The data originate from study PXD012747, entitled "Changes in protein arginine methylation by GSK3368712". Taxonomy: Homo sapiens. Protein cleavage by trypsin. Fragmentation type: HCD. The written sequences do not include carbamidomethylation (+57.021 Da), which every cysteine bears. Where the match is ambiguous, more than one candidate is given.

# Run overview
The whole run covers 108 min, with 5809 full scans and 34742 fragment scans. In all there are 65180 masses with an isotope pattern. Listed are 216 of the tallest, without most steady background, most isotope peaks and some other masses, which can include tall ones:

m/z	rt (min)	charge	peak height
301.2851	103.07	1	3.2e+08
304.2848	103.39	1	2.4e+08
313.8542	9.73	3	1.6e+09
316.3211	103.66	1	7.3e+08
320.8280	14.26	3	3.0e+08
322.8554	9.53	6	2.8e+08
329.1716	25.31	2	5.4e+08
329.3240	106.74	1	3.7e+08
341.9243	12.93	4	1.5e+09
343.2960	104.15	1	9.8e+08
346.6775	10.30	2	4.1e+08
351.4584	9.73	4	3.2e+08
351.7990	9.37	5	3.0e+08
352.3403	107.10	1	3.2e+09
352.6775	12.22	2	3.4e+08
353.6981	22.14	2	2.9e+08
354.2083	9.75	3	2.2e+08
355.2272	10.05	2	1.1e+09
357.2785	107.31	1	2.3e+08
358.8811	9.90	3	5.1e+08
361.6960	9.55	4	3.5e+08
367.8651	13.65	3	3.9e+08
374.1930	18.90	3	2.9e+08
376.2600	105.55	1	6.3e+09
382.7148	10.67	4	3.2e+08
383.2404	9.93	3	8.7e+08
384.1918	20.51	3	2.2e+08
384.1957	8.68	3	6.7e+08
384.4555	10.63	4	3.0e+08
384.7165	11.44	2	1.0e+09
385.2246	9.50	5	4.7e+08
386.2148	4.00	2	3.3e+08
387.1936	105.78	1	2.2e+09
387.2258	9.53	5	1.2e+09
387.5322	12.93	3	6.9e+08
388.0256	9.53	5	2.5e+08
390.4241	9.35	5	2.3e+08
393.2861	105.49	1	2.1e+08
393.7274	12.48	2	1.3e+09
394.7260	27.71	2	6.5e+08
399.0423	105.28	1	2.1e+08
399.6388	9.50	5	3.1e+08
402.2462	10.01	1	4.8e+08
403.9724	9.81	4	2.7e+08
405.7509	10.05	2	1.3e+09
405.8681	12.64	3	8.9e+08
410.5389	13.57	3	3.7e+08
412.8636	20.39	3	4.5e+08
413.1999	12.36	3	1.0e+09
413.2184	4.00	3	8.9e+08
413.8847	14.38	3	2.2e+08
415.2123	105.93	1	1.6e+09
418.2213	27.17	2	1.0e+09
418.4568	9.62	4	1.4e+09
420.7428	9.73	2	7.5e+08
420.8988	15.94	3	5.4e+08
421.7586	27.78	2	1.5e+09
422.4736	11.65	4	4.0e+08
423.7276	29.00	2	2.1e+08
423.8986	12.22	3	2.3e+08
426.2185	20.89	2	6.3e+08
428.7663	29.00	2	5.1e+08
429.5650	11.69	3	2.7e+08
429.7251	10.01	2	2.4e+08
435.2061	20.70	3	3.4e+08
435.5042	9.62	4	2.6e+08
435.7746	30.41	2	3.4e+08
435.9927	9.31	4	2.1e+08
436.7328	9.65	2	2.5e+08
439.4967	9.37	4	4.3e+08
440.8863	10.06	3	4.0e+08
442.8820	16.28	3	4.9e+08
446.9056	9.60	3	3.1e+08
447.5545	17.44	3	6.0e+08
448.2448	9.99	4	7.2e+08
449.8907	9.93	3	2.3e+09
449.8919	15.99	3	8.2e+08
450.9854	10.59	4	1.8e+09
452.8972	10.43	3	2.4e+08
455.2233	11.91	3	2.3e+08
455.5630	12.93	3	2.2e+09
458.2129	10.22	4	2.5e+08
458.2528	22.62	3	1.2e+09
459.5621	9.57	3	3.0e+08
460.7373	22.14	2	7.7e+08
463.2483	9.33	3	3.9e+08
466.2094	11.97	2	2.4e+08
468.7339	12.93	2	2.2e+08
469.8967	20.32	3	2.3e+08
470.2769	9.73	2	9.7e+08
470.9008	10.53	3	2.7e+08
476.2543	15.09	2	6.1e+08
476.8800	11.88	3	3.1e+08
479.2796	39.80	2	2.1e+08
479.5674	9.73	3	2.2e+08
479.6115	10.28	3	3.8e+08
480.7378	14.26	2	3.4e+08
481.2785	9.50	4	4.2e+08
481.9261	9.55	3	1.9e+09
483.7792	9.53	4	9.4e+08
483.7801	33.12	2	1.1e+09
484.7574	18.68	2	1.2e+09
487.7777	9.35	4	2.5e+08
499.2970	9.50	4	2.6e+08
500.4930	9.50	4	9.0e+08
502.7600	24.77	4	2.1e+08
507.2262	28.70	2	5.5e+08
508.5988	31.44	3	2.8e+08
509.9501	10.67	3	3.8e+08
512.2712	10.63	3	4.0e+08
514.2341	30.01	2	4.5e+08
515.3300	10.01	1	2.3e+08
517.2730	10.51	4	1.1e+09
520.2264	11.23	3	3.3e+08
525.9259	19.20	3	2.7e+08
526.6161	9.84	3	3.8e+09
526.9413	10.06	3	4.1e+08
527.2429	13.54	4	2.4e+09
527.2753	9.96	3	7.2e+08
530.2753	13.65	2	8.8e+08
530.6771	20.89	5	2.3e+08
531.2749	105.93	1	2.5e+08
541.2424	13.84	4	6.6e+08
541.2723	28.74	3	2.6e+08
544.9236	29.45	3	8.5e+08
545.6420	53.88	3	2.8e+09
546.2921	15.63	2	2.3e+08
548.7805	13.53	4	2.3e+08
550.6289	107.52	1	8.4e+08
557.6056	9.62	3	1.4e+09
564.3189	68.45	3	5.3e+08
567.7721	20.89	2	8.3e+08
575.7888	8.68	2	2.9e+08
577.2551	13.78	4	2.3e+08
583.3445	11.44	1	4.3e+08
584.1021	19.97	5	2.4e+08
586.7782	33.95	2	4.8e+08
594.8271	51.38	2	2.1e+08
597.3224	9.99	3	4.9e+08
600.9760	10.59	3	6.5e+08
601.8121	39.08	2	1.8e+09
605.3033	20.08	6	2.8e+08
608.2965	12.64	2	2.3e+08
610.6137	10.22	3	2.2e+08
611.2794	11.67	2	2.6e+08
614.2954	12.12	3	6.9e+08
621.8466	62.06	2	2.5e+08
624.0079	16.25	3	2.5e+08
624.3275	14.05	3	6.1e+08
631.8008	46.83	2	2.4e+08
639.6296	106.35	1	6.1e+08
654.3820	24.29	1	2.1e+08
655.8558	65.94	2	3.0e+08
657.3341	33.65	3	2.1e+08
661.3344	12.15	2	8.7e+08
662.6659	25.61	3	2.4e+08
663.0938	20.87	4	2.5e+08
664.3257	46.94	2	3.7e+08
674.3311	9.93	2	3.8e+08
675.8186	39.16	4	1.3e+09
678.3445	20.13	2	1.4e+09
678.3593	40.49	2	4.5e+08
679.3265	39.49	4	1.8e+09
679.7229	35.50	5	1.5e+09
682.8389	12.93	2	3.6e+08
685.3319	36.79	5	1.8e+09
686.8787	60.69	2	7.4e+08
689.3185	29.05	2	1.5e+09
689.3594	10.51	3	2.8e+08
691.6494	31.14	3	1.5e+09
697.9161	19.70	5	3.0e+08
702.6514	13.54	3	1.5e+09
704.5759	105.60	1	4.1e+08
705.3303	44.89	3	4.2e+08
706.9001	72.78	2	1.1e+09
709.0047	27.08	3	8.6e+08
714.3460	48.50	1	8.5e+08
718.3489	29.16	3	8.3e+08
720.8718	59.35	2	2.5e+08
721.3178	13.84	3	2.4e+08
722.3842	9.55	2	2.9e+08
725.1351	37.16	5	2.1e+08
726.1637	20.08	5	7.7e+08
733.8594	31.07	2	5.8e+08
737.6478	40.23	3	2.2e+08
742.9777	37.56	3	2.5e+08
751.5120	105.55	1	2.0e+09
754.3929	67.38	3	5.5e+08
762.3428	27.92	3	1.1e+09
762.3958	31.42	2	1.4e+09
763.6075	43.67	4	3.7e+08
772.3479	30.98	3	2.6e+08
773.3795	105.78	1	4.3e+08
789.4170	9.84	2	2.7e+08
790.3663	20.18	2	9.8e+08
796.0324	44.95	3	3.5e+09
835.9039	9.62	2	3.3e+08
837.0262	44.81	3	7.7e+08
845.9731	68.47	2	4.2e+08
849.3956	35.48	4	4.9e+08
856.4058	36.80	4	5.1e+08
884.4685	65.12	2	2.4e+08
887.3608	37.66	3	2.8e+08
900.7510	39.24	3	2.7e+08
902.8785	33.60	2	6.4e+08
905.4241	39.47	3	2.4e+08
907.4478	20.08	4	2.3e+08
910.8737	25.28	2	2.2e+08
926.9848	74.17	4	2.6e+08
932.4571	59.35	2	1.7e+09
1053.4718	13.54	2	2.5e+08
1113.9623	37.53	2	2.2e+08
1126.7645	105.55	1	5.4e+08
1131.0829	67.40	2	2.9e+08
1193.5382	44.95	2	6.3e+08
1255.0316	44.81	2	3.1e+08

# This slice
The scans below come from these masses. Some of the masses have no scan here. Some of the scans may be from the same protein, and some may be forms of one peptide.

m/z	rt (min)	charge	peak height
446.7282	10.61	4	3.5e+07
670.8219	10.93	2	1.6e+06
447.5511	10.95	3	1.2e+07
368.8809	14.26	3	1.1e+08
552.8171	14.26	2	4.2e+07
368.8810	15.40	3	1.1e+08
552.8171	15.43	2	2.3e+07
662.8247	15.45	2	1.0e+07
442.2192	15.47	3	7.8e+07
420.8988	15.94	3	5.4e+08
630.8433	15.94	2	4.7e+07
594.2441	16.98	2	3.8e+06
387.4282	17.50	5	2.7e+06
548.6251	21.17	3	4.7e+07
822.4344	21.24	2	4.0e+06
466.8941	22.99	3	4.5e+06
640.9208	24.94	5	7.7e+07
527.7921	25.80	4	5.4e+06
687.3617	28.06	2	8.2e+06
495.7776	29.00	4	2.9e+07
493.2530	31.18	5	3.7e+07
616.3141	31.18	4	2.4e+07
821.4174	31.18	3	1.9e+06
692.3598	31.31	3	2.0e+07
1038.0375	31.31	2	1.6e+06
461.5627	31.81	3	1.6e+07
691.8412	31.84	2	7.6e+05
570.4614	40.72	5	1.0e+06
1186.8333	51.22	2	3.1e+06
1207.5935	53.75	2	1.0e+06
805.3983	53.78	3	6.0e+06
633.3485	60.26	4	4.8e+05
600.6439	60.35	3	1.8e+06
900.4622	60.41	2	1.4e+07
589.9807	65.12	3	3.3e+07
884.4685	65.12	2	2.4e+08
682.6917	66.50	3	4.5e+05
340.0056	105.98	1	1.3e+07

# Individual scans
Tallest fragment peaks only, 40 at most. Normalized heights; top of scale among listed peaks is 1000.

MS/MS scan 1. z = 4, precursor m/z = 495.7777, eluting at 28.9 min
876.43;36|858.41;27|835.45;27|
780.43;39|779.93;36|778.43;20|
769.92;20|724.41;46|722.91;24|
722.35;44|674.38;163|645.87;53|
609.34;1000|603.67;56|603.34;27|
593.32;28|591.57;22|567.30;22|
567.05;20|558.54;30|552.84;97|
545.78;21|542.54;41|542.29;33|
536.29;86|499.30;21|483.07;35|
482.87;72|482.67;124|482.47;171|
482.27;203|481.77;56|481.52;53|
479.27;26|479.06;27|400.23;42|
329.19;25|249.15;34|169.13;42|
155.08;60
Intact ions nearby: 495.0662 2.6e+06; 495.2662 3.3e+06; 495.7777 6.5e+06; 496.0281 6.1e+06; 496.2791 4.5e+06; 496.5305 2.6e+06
Putative IDs:
  GPPR(+14.02)GGPGGELPR(+14.02)GPAGLGPR, 0.85
  something unlisted, 0.15
Peak labels: b2 = 155.08, y3 = 329.19, b5 = 479.27, y20 4+ = 481.52, y20 4+ 13C = 481.77, y15 3+ = 482.27, y5 = 499.30, b6 = 536.29, y11 2+ = 552.84, y19 3+ = 609.34, y13 2+ = 645.87, y14 2+ = 674.38, y15 2+ = 722.91, y8 = 724.41, y17 2+ = 779.93, y17 2+ 13C = 780.43, b10 = 876.43

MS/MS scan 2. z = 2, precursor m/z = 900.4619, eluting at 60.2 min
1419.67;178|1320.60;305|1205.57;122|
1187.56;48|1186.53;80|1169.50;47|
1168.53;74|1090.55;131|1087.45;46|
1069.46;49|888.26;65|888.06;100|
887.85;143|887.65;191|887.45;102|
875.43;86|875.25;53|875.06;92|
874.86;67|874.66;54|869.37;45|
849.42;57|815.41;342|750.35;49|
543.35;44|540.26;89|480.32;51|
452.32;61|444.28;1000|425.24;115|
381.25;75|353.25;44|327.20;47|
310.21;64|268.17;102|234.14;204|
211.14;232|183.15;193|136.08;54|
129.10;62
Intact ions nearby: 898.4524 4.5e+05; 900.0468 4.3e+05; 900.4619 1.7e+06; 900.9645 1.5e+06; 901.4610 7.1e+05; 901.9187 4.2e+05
Putative IDs:
  GLPLVDDGGW(+31.99)NTVPISK, 0.85
  something unlisted, 0.15
Peak labels: y1-H2O = 129.10, internal-LP-CO = 183.15, internal-LP = 211.14, y2 = 234.14, b3 = 268.17, internal-PLV = 310.21, a4 = 353.25, b4 = 381.25, internal-PLVD = 425.24, y4 = 444.28, a5 = 452.32, b5 = 480.32, internal-PLVDD = 540.26, y5 = 543.35, y15 2+ = 815.41, y10 = 1090.55, y11-H2O = 1187.56, y11 = 1205.57, y12 = 1320.60, y13 = 1419.67

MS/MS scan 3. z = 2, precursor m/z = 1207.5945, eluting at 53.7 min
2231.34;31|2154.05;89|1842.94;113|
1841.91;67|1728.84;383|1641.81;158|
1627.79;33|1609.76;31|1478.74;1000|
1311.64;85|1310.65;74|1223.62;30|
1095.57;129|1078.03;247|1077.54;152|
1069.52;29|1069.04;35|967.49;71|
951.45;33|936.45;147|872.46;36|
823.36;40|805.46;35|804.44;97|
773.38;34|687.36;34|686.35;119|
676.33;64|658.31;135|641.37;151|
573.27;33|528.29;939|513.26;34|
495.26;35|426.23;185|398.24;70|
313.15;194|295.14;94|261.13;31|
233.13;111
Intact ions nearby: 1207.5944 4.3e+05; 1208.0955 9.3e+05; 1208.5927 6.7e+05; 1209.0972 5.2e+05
Putative IDs:
  M(+15.99)IPSQISYPASQGAYYIPGQGR(+14.02), 0.99
Peak labels: a2 = 233.13, b2 = 261.13, internal-PSQ-H2O = 295.14, internal-PSQ = 313.15, internal-IPSQ = 426.23, y5 = 528.29, b5 = 573.27, y6 = 641.37, internal-PSQISY = 676.33, b6 = 686.35, b7 = 773.38, y7 = 804.44, b8 = 936.45, y8 = 967.49, y20-NH3 2+ = 1069.04, y20 2+ = 1077.54, y20 2+ 13C = 1078.03, y10 = 1095.57, y11 = 1223.62, y12 = 1310.65, y12 13C = 1311.64, y14 = 1478.74, y15 = 1641.81, y16 = 1728.84, y17 = 1841.91, y20 = 2154.05

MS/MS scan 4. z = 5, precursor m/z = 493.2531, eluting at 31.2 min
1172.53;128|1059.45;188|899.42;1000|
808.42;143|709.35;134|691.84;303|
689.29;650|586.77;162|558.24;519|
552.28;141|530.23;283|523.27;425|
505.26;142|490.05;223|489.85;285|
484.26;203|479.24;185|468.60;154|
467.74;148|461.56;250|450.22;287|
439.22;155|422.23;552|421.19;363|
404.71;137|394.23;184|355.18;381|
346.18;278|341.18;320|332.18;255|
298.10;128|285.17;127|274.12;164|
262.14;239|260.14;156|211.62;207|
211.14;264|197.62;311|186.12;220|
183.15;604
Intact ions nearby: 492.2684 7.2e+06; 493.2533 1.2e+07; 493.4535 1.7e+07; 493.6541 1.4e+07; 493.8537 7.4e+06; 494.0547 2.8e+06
Putative IDs:
  R(+14.02)GGHTWVSGKPILCPIMHCNK, 0.99
Peak labels: internal-PI-CO = 183.15, internal-GK = 186.12, internal-PI = 211.14, b4 2+ = 211.62, b5 2+ = 262.14, internal-LC = 274.12, b3 = 285.17, internal-HC = 298.10, b6-H2O 2+ = 346.18, b6 2+ = 355.18, a4 = 394.23, b7 2+ = 404.71, y3 = 421.19, b4 = 422.23, b8-H2O 2+ = 439.22, y7 2+ = 450.22, y11 3+ = 461.56, b9-H2O 2+ = 467.74, b13 3+ = 468.60, internal-PIMH = 479.24, internal-PILC = 484.26, prec-NH3 5+ = 489.85, prec-NH3 5+ 13C = 490.05, b5-H2O = 505.26, b5 = 523.27, y8 2+ = 530.23, y14 3+ = 552.28, y4 = 558.24, y9 2+ = 586.77, y5 = 689.29, y11 2+ = 691.84, b6 = 709.35, b7 = 808.42, y7 = 899.42, y8 = 1059.45, y9 = 1172.53

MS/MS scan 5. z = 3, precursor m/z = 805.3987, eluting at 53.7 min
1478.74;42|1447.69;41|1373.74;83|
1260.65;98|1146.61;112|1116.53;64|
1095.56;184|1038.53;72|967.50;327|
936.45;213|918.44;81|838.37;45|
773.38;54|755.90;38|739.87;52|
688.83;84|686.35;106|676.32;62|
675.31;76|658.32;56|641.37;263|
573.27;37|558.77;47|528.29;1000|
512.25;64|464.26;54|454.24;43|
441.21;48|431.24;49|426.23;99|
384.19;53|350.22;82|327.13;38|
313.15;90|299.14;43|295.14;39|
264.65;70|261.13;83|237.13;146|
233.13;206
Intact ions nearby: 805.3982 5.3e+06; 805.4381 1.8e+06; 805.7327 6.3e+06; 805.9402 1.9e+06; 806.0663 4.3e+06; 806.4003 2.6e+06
The same neutral mass as scan 3, in a different charge state and at about the same time. Shared peaks include that scan's b6, b7, b8, y5, y6, y8, y10 and y14.
Putative IDs:
  M(+15.99)IPSQISYPASQGAYYIPGQGR(+14.02), 0.99
Peak labels: a2 = 233.13, b2 = 261.13, y5 2+ = 264.65, internal-PSQ-H2O = 295.14, internal-YY-CO = 299.14, internal-PSQ = 313.15, internal-YY = 327.13, internal-PASQ = 384.19, internal-IPSQ = 426.23, y4 = 431.24, internal-PASQG = 441.21, internal-PASQGA = 512.25, y5 = 528.29, b5 = 573.27, y6 = 641.37, b6 = 686.35, y14 2+ = 739.87, b7 = 773.38, b8-H2O = 918.44, b8 = 936.45, y8 = 967.50, y9 = 1038.53, y10 = 1095.56, b14 = 1447.69, y14 = 1478.74

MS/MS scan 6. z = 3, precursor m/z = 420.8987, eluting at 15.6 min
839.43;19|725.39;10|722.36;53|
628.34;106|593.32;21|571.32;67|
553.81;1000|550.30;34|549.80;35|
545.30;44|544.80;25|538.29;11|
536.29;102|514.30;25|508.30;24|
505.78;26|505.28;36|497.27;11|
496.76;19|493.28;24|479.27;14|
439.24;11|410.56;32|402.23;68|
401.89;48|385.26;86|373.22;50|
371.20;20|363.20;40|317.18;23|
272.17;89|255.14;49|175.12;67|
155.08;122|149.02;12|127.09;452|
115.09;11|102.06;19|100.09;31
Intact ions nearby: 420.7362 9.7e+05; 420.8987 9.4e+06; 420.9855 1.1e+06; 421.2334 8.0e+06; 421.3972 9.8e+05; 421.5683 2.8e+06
Relative to scan 1, this peptide measures about 719.41 Da lighter. Shared peaks include scan 1's b2, b5 and b6. Shifted by that mass, divided by the ion's charge: that scan's y15 2+ to 363.20 (y7 2+ here).
Putative IDs:
  GPPR(+14.02)GGPGGELPR, 0.99
Peak labels: imm E = 102.06, a2 = 127.09, b2 = 155.08, y1 = 175.12, y2-NH3 = 255.14, y2 = 272.17, b7 2+ = 317.18, y7 2+ = 363.20, y3 = 385.26, y12 3+ = 401.89, y12 3+ 13C = 402.23, b5 = 479.27, y10-NH3 2+ = 496.76, y4-NH3 = 497.27, y10 2+ = 505.28, a6 = 508.30, y4 = 514.30, b6 = 536.29, y11-H2O 2+ = 544.80, y11-NH3 2+ = 545.30, y11 2+ = 553.81, y5 = 571.32, y6 = 628.34, y7 = 725.39, y9 = 839.43

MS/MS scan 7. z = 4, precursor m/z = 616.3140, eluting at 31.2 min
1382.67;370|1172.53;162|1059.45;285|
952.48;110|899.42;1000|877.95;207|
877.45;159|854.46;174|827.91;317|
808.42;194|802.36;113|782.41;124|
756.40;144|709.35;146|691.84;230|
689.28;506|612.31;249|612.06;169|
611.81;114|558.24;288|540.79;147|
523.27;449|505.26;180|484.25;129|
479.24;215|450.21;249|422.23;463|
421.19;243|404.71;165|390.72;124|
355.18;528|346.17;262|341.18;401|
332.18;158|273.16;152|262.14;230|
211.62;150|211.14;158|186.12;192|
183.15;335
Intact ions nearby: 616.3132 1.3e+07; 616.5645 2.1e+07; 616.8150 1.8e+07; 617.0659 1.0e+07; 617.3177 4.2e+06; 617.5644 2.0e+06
Same neutral mass as scan 4, in a different charge state and at about the same time. Recurring here: that scan's y3, y4, y5, y7, y7 2+, y8, y9 and y11 2+.
Putative IDs:
  R(+14.02)GGHTWVSGKPILCPIMHCNK, 0.99
Peak labels: internal-PI-CO = 183.15, internal-GK = 186.12, internal-PI = 211.14, b4 2+ = 211.62, b5 2+ = 262.14, internal-SGK = 273.16, b6-H2O 2+ = 346.17, b6 2+ = 355.18, b7 2+ = 404.71, y3 = 421.19, b4 = 422.23, y7 2+ = 450.21, internal-PIMH = 479.24, b5-H2O = 505.26, b5 = 523.27, b10 2+ = 540.79, y4 = 558.24, prec-H2O 4+ = 611.81, prec-NH3 4+ = 612.06, prec-NH3 4+ 13C = 612.31, y5 = 689.28, y11 2+ = 691.84, b6 = 709.35, b14 2+ = 782.41, y6 = 802.36, b7 = 808.42, y14 2+ = 827.91, y15 2+ = 877.45, y15 2+ 13C = 877.95, y7 = 899.42, b9 = 952.48, y8 = 1059.45, y9 = 1172.53, y11 = 1382.67

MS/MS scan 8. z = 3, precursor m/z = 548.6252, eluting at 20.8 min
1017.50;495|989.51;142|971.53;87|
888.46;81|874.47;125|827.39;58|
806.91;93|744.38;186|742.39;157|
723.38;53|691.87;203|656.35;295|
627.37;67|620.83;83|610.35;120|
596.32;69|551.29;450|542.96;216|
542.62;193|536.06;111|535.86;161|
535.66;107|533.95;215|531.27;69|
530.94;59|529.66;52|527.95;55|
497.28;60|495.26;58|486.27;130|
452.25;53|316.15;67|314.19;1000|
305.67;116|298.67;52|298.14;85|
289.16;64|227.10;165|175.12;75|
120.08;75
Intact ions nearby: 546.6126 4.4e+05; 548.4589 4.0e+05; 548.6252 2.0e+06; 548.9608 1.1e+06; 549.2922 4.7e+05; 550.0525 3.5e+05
Putative IDs:
  (+42.01)-TTAARPTFEPAR(+14.02)GGR, 0.99
Peak labels: imm F = 120.08, y1 = 175.12, b2-H2O = 227.10, y3 = 289.16, b3-H2O = 298.14, y6-NH3 2+ = 305.67, y6 2+ = 314.19, b3 = 316.15, y8 2+ = 452.25, prec-H2O 3+ = 542.62, prec-NH3 3+ = 542.96, y10 2+ = 551.29, y6-NH3 = 610.35, y11-NH3 2+ = 620.83, y6 = 627.37, y12-NH3 2+ = 656.35, y13-NH3 2+ = 691.87, b7-H2O = 723.38, y14-NH3 2+ = 742.39, b8 = 888.46, a9 = 989.51, b9 = 1017.50

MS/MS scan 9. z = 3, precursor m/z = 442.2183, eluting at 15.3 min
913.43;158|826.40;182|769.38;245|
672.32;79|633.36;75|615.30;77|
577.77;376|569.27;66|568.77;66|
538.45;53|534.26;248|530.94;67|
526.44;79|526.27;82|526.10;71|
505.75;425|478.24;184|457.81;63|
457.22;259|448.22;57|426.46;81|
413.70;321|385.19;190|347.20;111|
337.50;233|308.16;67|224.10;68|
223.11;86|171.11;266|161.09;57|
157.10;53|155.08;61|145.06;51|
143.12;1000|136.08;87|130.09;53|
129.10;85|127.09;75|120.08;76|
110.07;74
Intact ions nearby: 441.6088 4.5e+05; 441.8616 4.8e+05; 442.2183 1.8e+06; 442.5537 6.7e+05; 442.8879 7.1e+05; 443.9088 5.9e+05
Putative IDs:
  GLSGPSGPGHMASR(+14.02), 0.99
Peak labels: imm H = 110.07, internal-GP-CO = 127.09, a2 = 143.12, internal-SG = 145.06, internal-GP = 155.08, b2 = 171.11, y5 2+ = 308.16, y3 = 347.20, y7 2+ = 385.19, y8 2+ = 413.70, y9-H2O 2+ = 448.22, y9 2+ = 457.22, y4 = 478.24, y10 2+ = 505.75, y11 2+ = 534.26, y12 2+ = 577.77, y5 = 615.30, y6 = 672.32, y7 = 769.38, y8 = 826.40, y9 = 913.43

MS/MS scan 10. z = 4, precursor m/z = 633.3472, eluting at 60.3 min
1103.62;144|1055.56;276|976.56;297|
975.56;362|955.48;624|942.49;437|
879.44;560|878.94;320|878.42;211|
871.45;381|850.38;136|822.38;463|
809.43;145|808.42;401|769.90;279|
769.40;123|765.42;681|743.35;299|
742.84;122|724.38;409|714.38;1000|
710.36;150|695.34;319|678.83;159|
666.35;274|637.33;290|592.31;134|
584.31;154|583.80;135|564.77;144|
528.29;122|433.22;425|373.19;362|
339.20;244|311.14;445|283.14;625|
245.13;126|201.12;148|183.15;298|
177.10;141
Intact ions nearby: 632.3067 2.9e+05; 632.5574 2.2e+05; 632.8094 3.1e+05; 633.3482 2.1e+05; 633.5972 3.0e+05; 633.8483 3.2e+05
Putative IDs:
  KPPNQSLPLQPFQLAFGHQVNR(+14.02), 0.90
Peak labels: internal-PLQ = 339.20, internal-QPF = 373.19, y9 2+ = 528.29, y10-NH3 2+ = 583.80, y10-NH3 2+ 13C = 584.31, y10 2+ = 592.31, internal-PPNQSL = 637.33, y12 2+ = 714.38, y6 = 724.38, b7 = 765.42, y13-NH3 2+ = 769.90, y7 = 871.45, y8 = 942.49, b9 = 975.56, y9 = 1055.56, b10 = 1103.62

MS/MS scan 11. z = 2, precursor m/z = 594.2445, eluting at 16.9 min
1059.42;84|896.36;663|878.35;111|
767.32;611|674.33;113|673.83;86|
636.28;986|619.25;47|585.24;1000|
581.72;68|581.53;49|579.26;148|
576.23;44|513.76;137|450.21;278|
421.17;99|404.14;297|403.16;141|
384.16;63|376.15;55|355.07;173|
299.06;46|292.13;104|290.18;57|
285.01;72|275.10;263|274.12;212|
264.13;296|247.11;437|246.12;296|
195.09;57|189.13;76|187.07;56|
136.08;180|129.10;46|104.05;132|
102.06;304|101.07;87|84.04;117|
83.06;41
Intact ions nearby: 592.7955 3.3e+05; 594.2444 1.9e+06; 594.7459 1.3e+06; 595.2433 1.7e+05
Putative IDs:
  QYEMGECTR(+14.02), 0.99
Peak labels: imm E-H2O = 84.04, a1 = 101.07, imm E = 102.06, imm M = 104.05, imm Y = 136.08, internal-GE = 187.07, y1 = 189.13, a2 = 264.13, b2-H2O = 274.12, b2-NH3 = 275.10, y2 = 290.18, b2 = 292.13, y6 2+ = 384.16, b3-H2O = 403.16, b3-NH3 = 404.14, b3 = 421.17, y3 = 450.21, y4 = 579.26, prec-H2O 2+ = 585.24, y5-NH3 = 619.25, y5 = 636.28, y6 = 767.32, y7-H2O = 878.35, y7 = 896.36, y8 = 1059.42

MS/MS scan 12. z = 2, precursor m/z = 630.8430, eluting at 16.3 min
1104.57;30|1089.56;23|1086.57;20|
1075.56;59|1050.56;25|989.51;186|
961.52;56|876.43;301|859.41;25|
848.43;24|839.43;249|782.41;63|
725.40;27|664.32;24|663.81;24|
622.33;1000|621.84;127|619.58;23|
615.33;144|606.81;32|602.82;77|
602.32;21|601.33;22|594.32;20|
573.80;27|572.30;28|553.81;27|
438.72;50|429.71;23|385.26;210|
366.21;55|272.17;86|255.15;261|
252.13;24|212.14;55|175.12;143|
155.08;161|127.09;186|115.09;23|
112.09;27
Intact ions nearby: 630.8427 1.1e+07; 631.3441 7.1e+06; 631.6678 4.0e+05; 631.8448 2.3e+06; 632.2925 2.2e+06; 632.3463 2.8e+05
The same neutral mass as scan 6, at another charge. The peaks in common include that scan's b2, y1, y2, y3, y7, y9 and y11 2+.
Putative IDs:
  GPPR(+14.02)GGPGGELPR, 0.99
Peak labels: imm R-NH3 = 112.09, a2 = 127.09, b2 = 155.08, y1 = 175.12, b3 = 252.13, y2-NH3 = 255.15, y2 = 272.17, y3 = 385.26, b10-H2O 2+ = 429.71, b10 2+ = 438.72, y11 2+ = 553.81, b7-H2O = 615.33, prec-H2O 2+ = 621.84, prec-NH3 2+ = 622.33, y7 = 725.40, y8 = 782.41, y9 = 839.43, a10 = 848.43, b10-NH3 = 859.41, b10 = 876.43, a11 = 961.52, b11 = 989.51, b12 = 1086.57, y11-NH3 = 1089.56

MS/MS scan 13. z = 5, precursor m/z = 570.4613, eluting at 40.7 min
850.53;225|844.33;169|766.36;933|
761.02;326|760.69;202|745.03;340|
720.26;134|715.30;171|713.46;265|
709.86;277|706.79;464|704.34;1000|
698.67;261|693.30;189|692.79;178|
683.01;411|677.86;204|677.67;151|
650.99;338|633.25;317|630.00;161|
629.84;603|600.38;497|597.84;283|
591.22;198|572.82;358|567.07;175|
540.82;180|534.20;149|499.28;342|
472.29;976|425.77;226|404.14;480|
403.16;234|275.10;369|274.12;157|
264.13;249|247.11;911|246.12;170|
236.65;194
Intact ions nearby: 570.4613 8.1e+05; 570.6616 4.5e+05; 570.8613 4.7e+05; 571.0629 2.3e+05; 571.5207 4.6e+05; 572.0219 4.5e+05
Putative IDs:
  QYEMGECTR(+14.02)GGFCNFM(+15.99)HLKPISR, 0.99
Peak labels: y4 2+ = 236.65, a2 = 264.13, b2-H2O = 274.12, b2-NH3 = 275.10, b3-H2O = 403.16, b3-NH3 = 404.14, y7 2+ = 425.77, y4 = 472.29, y8 2+ = 499.28, b4-H2O = 534.20, y9-CH4SO 2+ = 540.82, y9 2+ = 572.82, b5-H2O = 591.22, y10-CH4SO 2+ = 597.84, y5 = 600.38, y10 2+ = 629.84, b11-H2O 2+ = 633.25, y16 3+ = 650.99, y11-CH4SO 2+ = 677.86, y17 3+ = 704.34, b12-H2O 2+ = 706.79, y11 2+ = 709.86, y6 = 713.46, b6-H2O = 720.26, y19 3+ = 766.36, y7 = 850.53

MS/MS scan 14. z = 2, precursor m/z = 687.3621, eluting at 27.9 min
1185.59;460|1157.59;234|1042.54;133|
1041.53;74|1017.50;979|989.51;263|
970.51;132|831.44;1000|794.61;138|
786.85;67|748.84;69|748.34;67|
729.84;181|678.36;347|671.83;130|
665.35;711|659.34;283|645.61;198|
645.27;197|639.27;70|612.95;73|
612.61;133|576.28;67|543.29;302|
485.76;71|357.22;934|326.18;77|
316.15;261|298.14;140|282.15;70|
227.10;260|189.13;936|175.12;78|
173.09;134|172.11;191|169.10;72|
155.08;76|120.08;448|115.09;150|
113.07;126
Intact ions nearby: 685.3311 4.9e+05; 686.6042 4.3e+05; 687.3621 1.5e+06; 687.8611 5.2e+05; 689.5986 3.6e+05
Compared with scan 8, this peptide measures about 270.14 Da lighter. Shared peaks include scan 8's b3 and b9. Shifted by that mass: scan 8's y6 to 357.22 (y3 here).
Putative IDs:
  (+42.01)-TTAARPTFEPAR(+14.02), 0.90
Peak labels: imm F = 120.08, internal-TA-H2O = 155.08, internal-PA = 169.10, y1-NH3 = 172.11, internal-TA = 173.09, y1 = 189.13, b2-H2O = 227.10, b3-H2O = 298.14, b3 = 316.15, y3 = 357.22, y8-NH3 2+ = 485.76, b5 = 543.29, prec-H2O 2+ = 678.36, y7 = 831.44, y8-NH3 = 970.51, a9 = 989.51, b9 = 1017.50, y9-NH3 = 1041.53, a11 = 1157.59, b11 = 1185.59

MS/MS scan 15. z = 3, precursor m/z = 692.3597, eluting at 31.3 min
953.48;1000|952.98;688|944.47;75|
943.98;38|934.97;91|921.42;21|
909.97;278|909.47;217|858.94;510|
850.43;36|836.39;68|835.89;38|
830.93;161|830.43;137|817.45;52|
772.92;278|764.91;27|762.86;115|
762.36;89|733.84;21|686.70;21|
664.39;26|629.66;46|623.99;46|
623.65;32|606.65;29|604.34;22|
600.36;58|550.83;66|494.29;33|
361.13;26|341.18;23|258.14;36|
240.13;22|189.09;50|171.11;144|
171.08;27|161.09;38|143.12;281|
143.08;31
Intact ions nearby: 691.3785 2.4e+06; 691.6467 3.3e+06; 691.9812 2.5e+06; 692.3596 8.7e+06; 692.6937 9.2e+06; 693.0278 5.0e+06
Putative IDs:
  AVSTGDCGQVLR(+14.02)GGVIQSTR, 0.99
Peak labels: a2 = 143.12, internal-ST-CO = 161.09, internal-ST-H2O = 171.08, b2 = 171.11, internal-ST = 189.09, b3-H2O = 240.13, b3 = 258.14, b4-H2O = 341.18, internal-STGD = 361.13, y9 2+ = 494.29, y10 2+ = 550.83, y11 2+ = 600.36, y5 = 604.34, y17 3+ = 606.65, y12 2+ = 664.39, y14 2+ = 772.92, y8 = 817.45, y15 2+ = 830.43, y15 2+ 13C = 830.93, y16-NH3 2+ = 850.43, y16 2+ = 858.94, y17 2+ = 909.47, y17 2+ 13C = 909.97, y18-H2O 2+ = 943.98, y18-NH3 2+ = 944.47, y18 2+ = 952.98, y18 2+ 13C = 953.48

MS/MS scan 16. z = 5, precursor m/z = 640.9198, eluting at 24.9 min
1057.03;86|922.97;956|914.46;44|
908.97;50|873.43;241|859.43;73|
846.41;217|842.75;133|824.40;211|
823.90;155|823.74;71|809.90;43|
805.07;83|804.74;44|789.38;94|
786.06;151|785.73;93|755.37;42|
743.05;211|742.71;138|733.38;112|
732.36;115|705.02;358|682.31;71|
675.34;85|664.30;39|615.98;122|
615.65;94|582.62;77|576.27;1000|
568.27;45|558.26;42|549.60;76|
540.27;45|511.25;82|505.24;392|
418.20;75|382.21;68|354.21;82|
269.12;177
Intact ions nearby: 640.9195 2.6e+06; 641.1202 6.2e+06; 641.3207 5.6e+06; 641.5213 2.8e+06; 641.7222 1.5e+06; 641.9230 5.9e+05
Putative IDs:
  GGVAGR(+28.03)GGFAQGGHSQGHVVPGGGLEGGGVASQDR, 0.30
  something unlisted, 0.70
Peak labels: internal-PGGG = 269.12, internal-PGGGL = 382.21, y3 = 418.20, y4 = 505.24, internal-PGGGLE = 511.25, b18 3+ = 549.60, y5-H2O = 558.26, y5 = 576.27, b19 3+ = 582.62, b20 3+ = 615.65, b20 3+ 13C = 615.98, y6 = 675.34, b24 3+ = 705.02, y7 = 732.36, b25 3+ = 742.71, b25 3+ 13C = 743.05, b17 2+ = 755.37, b26 3+ = 785.73, b26 3+ 13C = 786.06, y8 = 789.38, b27 3+ = 804.74, b27 3+ 13C = 805.07, b28 3+ = 823.74, b18 2+ = 823.90, b18 2+ 13C = 824.40, b29 3+ = 842.75, y9 = 846.41, b19 2+ = 873.43, b20-NH3 2+ = 914.46, b20 2+ = 922.97, b24 2+ = 1057.03

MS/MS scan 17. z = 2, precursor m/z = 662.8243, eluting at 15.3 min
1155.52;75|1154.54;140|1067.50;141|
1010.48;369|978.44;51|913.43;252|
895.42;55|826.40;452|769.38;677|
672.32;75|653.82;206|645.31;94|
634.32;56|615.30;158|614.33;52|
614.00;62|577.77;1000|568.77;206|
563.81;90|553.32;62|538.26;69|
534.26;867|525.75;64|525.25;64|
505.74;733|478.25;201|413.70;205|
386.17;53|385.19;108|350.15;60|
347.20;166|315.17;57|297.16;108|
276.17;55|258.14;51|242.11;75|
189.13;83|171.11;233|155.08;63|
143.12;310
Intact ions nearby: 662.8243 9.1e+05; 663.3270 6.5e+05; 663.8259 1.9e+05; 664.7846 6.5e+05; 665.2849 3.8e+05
The same neutral mass as scan 9, in a different charge state and at about the same time. Shared peaks include scan 9's y7, y7 2+, y8, y8 2+, y9, y10 2+, y11 2+ and y12 2+.
Putative IDs:
  GLSGPSGPGHMASR(+14.02), 0.99
Peak labels: a2 = 143.12, internal-GP = 155.08, b2 = 171.11, y1 = 189.13, internal-SGP = 242.11, b3 = 258.14, y2 = 276.17, b4-H2O = 297.16, b4 = 315.17, y3 = 347.20, y7 2+ = 385.19, y8 2+ = 413.70, y4 = 478.25, y10 2+ = 505.74, y11-NH3 2+ = 525.75, y11 2+ = 534.26, b7-H2O = 538.26, b13 2+ = 568.77, y12 2+ = 577.77, y5 = 615.30, y13 2+ = 634.32, prec-H2O 2+ = 653.82, y6 = 672.32, y7 = 769.38, y8 = 826.40, y9-H2O = 895.42, y9 = 913.43, y10 = 1010.48, y11 = 1067.50, y12 = 1154.54

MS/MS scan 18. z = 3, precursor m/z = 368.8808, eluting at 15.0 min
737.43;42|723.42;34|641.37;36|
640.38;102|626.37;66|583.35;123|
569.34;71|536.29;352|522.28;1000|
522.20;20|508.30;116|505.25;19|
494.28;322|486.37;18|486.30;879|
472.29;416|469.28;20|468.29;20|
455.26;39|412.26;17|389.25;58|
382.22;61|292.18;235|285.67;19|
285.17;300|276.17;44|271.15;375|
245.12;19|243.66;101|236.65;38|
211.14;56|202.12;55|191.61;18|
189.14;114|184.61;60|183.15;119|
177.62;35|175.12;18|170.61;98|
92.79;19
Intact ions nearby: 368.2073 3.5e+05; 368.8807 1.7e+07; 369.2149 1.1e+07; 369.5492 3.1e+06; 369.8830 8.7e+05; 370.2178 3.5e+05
Putative IDs:
  RGGPPGPPISR(+14.02), 0.99
Peak labels: internal-PI-CO = 183.15, b4 2+ = 184.61, y1 = 189.14, internal-PI = 211.14, y4 2+ = 243.66, b3 = 271.15, y2 = 276.17, y5 2+ = 292.18, y3 = 389.25, y4-H2O = 468.29, y4-NH3 = 469.28, y4 = 486.30, a6 = 494.28, b6-NH3 = 505.25, b6 = 522.28, y5 = 583.35, y6 = 640.38, y7 = 737.43

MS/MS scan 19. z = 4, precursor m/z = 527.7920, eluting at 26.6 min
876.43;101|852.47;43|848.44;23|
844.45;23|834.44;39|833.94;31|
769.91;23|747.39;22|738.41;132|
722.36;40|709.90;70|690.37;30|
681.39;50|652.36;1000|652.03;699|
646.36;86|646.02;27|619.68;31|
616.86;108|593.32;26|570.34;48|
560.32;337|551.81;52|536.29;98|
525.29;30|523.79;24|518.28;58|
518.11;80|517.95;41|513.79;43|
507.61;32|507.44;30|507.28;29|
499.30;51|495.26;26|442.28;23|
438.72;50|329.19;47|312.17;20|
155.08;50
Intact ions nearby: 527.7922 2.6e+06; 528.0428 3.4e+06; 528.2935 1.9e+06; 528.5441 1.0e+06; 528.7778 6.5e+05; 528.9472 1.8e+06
Against scan 12, the neutral mass is about 847.47 Da heavier. Shared peaks include that scan's b2, b10 and b10 2+.
Putative IDs:
  GPPR(+14.02)GGPGGELPR(+14.02)GPQAGLGPR, 0.85
  something unlisted, 0.15
Peak labels: b2 = 155.08, y3-NH3 = 312.17, y3 = 329.19, b10 2+ = 438.72, y4 = 442.28, b11 2+ = 495.26, y5 = 499.30, b6-H2O = 518.28, b6 = 536.29, y11-NH3 2+ = 551.81, y11 2+ = 560.32, y6 = 570.34, y12 2+ = 616.86, y19 3+ = 619.68, y20 3+ = 652.03, y20 3+ 13C = 652.36, y13 2+ = 681.39, b8 = 690.37, y14 2+ = 709.90, y15 2+ = 738.41, b9 = 747.39, b16 2+ = 769.91, b18 2+ = 833.94, b18 2+ 13C = 834.44, a10 = 848.44, y9 = 852.47, b10 = 876.43

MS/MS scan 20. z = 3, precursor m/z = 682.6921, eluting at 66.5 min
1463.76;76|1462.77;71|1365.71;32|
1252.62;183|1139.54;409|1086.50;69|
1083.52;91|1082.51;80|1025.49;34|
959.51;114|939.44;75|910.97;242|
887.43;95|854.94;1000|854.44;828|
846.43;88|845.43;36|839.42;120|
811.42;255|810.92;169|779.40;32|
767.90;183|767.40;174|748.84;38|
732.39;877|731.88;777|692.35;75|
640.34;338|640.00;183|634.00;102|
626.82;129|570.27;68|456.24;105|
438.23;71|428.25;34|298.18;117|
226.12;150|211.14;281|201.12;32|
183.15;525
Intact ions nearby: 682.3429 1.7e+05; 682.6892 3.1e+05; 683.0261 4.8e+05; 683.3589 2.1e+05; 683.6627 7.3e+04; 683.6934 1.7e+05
Putative IDs:
  GAPLSSAPILGGWFGR(+14.02)GCTK, 0.98
Peak labels: internal-PL-CO = 183.15, internal-LS = 201.12, internal-PL = 211.14, b3 = 226.12, internal-PLS = 298.18, internal-PLSSA = 456.24, y10 2+ = 570.27, y11 2+ = 626.82, y18 3+ = 640.00, y18 3+ 13C = 640.34, y6 = 692.35, y13 2+ = 731.88, y13 2+ 13C = 732.39, y14 2+ = 767.40, y14 2+ 13C = 767.90, y15 2+ = 810.92, b17-NH3 2+ = 811.42, y7 = 839.42, y16-H2O 2+ = 845.43, y16 2+ = 854.44, y16 2+ 13C = 854.94, y17 2+ = 910.97, y18 2+ = 959.51, y8 = 1025.49, y9 = 1082.51, y9 13C = 1083.52, y10 = 1139.54, y11 = 1252.62, y12 = 1365.71, y13 = 1462.77

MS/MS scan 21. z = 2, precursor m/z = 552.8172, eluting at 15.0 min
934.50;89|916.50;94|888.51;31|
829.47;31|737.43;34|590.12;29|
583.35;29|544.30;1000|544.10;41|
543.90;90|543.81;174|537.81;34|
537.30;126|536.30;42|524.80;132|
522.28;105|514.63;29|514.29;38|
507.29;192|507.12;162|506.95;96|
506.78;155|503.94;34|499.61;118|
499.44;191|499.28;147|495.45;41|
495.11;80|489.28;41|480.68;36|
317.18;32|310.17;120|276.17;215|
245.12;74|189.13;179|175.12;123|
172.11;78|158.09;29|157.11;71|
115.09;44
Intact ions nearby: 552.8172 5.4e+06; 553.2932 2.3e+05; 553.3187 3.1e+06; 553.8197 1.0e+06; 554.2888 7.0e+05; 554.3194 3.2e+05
The same neutral mass as scan 18, at another charge and at about the same time. Shared peaks include that scan's b6, y1, y2, y5 and y7.
Putative IDs:
  RGGPPGPPISR(+14.02), 0.99
Peak labels: y1-NH3 = 172.11, y1 = 189.13, y2 = 276.17, b7 2+ = 310.17, b6 = 522.28, prec-H2O 2+ = 543.81, prec-NH3 2+ = 544.30, y5 = 583.35, y7 = 737.43, b9 = 829.47, a10 = 888.51, b10 = 916.50

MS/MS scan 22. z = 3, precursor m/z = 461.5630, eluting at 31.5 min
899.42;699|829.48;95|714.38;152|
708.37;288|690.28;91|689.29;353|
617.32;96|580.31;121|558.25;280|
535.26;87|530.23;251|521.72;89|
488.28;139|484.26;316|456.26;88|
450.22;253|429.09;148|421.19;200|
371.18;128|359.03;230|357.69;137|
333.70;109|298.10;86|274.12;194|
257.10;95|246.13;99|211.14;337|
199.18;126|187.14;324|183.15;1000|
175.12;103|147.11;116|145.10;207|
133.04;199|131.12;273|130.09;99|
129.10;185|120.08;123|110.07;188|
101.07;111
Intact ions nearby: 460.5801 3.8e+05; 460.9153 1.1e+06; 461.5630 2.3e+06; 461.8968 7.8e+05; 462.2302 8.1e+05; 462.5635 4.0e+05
Against scan 7, the neutral mass is about 1079.56 Da lighter. Recurring here: scan 7's y3, y4, y5, y7 and y7 2+.
Putative IDs:
  PILCPIMHCNK, 0.99
Peak labels: imm H = 110.07, y1-H2O = 129.10, y1-NH3 = 130.09, imm C(cam) = 133.04, y1 = 147.11, a2 = 183.15, b2 = 211.14, internal-LC-CO = 246.13, internal-LC = 274.12, internal-HC = 298.10, internal-LCP = 371.18, y3 = 421.19, y7 2+ = 450.22, a4 = 456.26, b4 = 484.26, y8-NH3 2+ = 521.72, y8 2+ = 530.23, y4 = 558.25, y5 = 689.29, y7 = 899.42

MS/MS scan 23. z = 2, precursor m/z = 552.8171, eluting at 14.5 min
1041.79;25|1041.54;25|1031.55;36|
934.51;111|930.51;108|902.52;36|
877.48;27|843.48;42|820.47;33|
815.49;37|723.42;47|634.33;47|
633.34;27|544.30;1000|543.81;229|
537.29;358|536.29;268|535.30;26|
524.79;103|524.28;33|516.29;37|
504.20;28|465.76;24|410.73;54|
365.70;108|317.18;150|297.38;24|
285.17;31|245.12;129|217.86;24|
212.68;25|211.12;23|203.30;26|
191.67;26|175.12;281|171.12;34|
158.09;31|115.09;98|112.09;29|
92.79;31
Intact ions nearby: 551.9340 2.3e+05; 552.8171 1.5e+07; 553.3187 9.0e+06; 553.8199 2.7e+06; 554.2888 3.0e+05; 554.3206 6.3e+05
Putative IDs:
  R(+14.02)GGPPGPPISR, 0.99
Peak labels: imm R-NH3 = 112.09, y1-NH3 = 158.09, y1 = 175.12, b2-NH3 = 211.12, y2-NH3 = 245.12, b3 = 285.17, b7 2+ = 317.18, b8 2+ = 365.70, y8 2+ = 410.73, b10 2+ = 465.76, b6 = 536.29, prec-H2O 2+ = 543.81, prec-NH3 2+ = 544.30, b7 = 633.34, y7 = 723.42, a9 = 815.49, y8 = 820.47, b9 = 843.48, y9 = 877.48, a10 = 902.52, b10 = 930.51, y10 = 934.51

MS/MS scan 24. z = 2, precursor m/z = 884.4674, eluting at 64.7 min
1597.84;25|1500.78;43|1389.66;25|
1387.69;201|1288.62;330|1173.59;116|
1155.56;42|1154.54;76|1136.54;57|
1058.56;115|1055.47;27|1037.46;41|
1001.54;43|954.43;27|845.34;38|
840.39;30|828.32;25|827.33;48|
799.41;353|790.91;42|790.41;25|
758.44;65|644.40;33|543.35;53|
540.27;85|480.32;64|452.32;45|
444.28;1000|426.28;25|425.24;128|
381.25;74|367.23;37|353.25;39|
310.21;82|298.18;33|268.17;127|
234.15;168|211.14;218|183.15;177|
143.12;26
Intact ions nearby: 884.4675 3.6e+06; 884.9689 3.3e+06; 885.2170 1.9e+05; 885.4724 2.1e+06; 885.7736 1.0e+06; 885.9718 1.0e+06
Relative to scan 2, this peptide measures about 31.99 Da lighter. The peaks in common include that scan's b3, b4, b5, y2, y4 and y5. Moved by the same mass, divided by the ion's charge: scan 2's y10 to 1058.56, y11 to 1173.59, y12 to 1288.62, y13 to 1387.69, y15 2+ to 799.41.
Putative IDs:
  GLPLVDDGGWNTVPISK, 0.99
Peak labels: a2 = 143.12, internal-LP-CO = 183.15, internal-LP = 211.14, y2 = 234.15, b3 = 268.17, internal-TVP = 298.18, internal-PLV = 310.21, a4 = 353.25, b4 = 381.25, internal-PLVD = 425.24, y4 = 444.28, a5 = 452.32, b5 = 480.32, internal-PLVDD = 540.27, y5 = 543.35, y6 = 644.40, y7 = 758.44, y15-H2O 2+ = 790.41, y15-NH3 2+ = 790.91, y15 2+ = 799.41, y9 = 1001.54, y10 = 1058.56, y11 = 1173.59, y12 = 1288.62, y13 = 1387.69, y14 = 1500.78

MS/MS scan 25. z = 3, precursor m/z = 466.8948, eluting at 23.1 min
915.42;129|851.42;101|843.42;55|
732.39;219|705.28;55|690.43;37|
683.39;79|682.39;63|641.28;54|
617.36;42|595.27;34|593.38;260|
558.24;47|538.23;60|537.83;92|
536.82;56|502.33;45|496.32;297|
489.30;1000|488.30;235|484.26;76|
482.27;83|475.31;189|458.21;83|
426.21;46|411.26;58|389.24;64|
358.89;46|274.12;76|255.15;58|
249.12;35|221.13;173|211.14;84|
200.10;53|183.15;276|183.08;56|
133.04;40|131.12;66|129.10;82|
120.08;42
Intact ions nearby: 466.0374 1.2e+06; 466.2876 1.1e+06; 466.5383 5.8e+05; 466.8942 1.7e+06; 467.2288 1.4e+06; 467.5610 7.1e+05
Relative to scan 22, this peptide measures about 16.00 Da heavier. Recurring here: that scan's b2, b4 and y4. Shifted by that mass, divided by the ion's charge: that scan's y5 to 705.28, y7 to 915.42, y7 2+ to 458.21, y8 2+ to 538.23.
Putative IDs:
  PILCPIM(+15.99)HCNK, 0.80
  something unlisted, 0.20
Peak labels: y1-H2O = 129.10, imm C(cam) = 133.04, a2 = 183.15, b2 = 211.14, y7-CH4SO 2+ = 426.21, y7 2+ = 458.21, b4 = 484.26, y8 2+ = 538.23, y4 = 558.24, y5-CH4SO = 641.28, y5 = 705.28, y7-CH4SO = 851.42, y7 = 915.42

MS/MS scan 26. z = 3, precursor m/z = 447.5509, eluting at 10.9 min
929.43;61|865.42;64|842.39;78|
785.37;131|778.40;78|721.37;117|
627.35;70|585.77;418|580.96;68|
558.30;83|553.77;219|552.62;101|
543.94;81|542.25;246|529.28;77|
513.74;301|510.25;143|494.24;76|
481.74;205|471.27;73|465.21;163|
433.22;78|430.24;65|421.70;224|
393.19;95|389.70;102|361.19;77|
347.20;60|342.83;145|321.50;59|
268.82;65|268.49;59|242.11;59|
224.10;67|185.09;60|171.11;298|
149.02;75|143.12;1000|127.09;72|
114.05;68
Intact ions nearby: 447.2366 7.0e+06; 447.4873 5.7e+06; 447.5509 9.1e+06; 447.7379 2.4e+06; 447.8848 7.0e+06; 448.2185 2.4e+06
Compared with scan 17, this peptide measures about 16.00 Da heavier. Shared peaks include that scan's b2 and y3. Shifted by that mass, divided by the ion's charge: scan 17's y4 to 494.24, y7 to 785.37, y7 2+ to 393.19, y8 to 842.39, y8 2+ to 421.70.
Putative IDs:
  GLSGPSGPGHM(+15.99)ASR(+14.02), 0.99
Peak labels: a2 = 143.12, b2 = 171.11, internal-PS = 185.09, internal-SGP-H2O = 224.10, internal-SGP = 242.11, y3 = 347.20, y7-CH4SO 2+ = 361.19, y8-CH4SO 2+ = 389.70, y7 2+ = 393.19, y8 2+ = 421.70, y4-CH4SO = 430.24, y9-CH4SO 2+ = 433.22, y9 2+ = 465.21, y10-CH4SO 2+ = 481.74, y4 = 494.24, y11-CH4SO 2+ = 510.25, y10 2+ = 513.74, y11 2+ = 542.25, y12-CH4SO 2+ = 553.77, y12 2+ = 585.77, y8-CH4SO = 778.40, y7 = 785.37, y8 = 842.39, y9-CH4SO = 865.42, y9 = 929.43

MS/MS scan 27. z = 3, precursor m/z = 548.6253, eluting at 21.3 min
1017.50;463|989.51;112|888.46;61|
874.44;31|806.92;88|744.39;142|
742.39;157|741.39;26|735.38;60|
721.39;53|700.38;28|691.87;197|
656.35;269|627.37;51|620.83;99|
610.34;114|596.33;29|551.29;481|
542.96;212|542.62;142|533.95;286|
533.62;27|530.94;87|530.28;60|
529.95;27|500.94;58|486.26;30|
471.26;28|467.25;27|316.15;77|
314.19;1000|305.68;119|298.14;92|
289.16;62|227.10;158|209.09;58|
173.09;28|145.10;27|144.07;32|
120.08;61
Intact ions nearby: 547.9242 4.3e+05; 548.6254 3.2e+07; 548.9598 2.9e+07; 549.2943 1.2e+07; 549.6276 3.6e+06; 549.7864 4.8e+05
Same precursor as scan 8. Shared peaks include scan 8's b3, b8, b9, y3, y6, y6 2+ and y10 2+.
Putative IDs:
  (+42.01)-TTAARPTFEPAR(+14.02)GGR, 0.99
Peak labels: imm F = 120.08, b1 = 144.07, internal-TA-CO = 145.10, internal-TA = 173.09, b2-H2O = 227.10, y3 = 289.16, b3-H2O = 298.14, y6-NH3 2+ = 305.68, y6 2+ = 314.19, b3 = 316.15, y14 3+ = 500.94, prec-H2O 3+ = 542.62, prec-NH3 3+ = 542.96, y10 2+ = 551.29, y6-NH3 = 610.34, y11-NH3 2+ = 620.83, y6 = 627.37, y12-NH3 2+ = 656.35, y13-NH3 2+ = 691.87, y13 2+ = 700.38, b14 2+ = 735.38, b7 = 741.39, y14-NH3 2+ = 742.39, b8 = 888.46, a9 = 989.51, b9 = 1017.50

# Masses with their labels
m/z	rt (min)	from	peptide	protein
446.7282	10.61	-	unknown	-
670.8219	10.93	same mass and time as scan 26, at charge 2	GLSGPSGPGHM(+15.99)ASR(+14.02)	SAFB2
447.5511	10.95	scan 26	GLSGPSGPGHM(+15.99)ASR(+14.02)	SAFB2
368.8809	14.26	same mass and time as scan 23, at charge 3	R(+14.02)GGPPGPPISR	EIF4G1
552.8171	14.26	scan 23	R(+14.02)GGPPGPPISR	EIF4G1
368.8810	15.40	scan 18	RGGPPGPPISR(+14.02)	EIF4G1
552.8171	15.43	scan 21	RGGPPGPPISR(+14.02)	EIF4G1
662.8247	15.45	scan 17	GLSGPSGPGHMASR(+14.02)	SAFB2
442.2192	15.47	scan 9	GLSGPSGPGHMASR(+14.02)	SAFB2
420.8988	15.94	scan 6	GPPR(+14.02)GGPGGELPR	EIF4G1
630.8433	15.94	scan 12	GPPR(+14.02)GGPGGELPR	EIF4G1
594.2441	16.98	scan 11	QYEMGECTR(+14.02)	U2AF1 (or a close relative)
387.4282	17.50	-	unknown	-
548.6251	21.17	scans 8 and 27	(+42.01)-TTAARPTFEPAR(+14.02)GGR	CWC15
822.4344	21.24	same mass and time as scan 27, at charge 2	(+42.01)-TTAARPTFEPAR(+14.02)GGR	CWC15
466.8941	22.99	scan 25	PILCPIM(+15.99)HCNK (uncertain)	ZNF451, if the peptide is right
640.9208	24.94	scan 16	GGVAGR(+28.03)GGFAQGGHSQGHVVPGGGLEGGGVASQDR (only a guess)	SAFB2, if the peptide is right
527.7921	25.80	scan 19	GPPR(+14.02)GGPGGELPR(+14.02)GPQAGLGPR	a variant or close relative of EIF4G1
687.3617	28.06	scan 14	(+42.01)-TTAARPTFEPAR(+14.02)	CWC15
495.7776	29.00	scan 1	GPPR(+14.02)GGPGGELPR(+14.02)GPAGLGPR	EIF4G1
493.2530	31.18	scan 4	R(+14.02)GGHTWVSGKPILCPIMHCNK	ZNF451
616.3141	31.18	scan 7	R(+14.02)GGHTWVSGKPILCPIMHCNK	ZNF451
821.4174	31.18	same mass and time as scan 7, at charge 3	R(+14.02)GGHTWVSGKPILCPIMHCNK	ZNF451
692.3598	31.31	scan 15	AVSTGDCGQVLR(+14.02)GGVIQSTR	MIDEAS
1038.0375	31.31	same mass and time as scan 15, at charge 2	AVSTGDCGQVLR(+14.02)GGVIQSTR	MIDEAS
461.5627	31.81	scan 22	PILCPIMHCNK	ZNF451
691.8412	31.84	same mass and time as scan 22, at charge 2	PILCPIMHCNK	ZNF451
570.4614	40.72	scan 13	QYEMGECTR(+14.02)GGFCNFM(+15.99)HLKPISR	U2AF1
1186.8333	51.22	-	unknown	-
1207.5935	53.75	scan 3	M(+15.99)IPSQISYPASQGAYYIPGQGR(+14.02)	EIF4G1
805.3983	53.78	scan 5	M(+15.99)IPSQISYPASQGAYYIPGQGR(+14.02)	EIF4G1
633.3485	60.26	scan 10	KPPNQSLPLQPFQLAFGHQVNR(+14.02)	MIDEAS
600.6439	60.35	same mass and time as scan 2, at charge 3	GLPLVDDGGW(+31.99)NTVPISK	EIF4G1
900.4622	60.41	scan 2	GLPLVDDGGW(+31.99)NTVPISK	EIF4G1
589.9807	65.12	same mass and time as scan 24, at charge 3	GLPLVDDGGWNTVPISK	EIF4G1
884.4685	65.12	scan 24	GLPLVDDGGWNTVPISK	EIF4G1
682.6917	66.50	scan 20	GAPLSSAPILGGWFGR(+14.02)GCTK	SIRT7
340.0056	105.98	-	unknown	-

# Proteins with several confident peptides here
- Scans 1, 2, 3, 5, 6, 12, 18, 19, 21, 23 and 24: 6 peptides of Eukaryotic translation initiation factor 4 gamma 1 (EIF4G1, Q04637) or of its close relatives.
- Scans 4, 7 and 22: 2 peptides of E3 SUMO-protein ligase ZNF451 (ZNF451, Q9Y4E5). These scans cover residues 158-178 of its 1061 residues. Scan 25 may belong here too.
- Scans 8, 14 and 27: 2 peptides of Spliceosome-associated protein CWC15 homolog (CWC15, Q9P013). These scans cover residues 2-16 of its 229 residues.
- Scans 10 and 15: 2 peptides of Mitotic deacetylase-associated SANT domain protein (MIDEAS, Q6PJG2). These scans cover residues 206-227 and 436-455 of its 1045 residues.
- Scans 11 and 13: 2 peptides of Splicing factor U2AF 35 kDa subunit (U2AF1, Q01081). These scans cover residues 157-179 of its 240 residues. 1 of the peptides could also come from a close relative.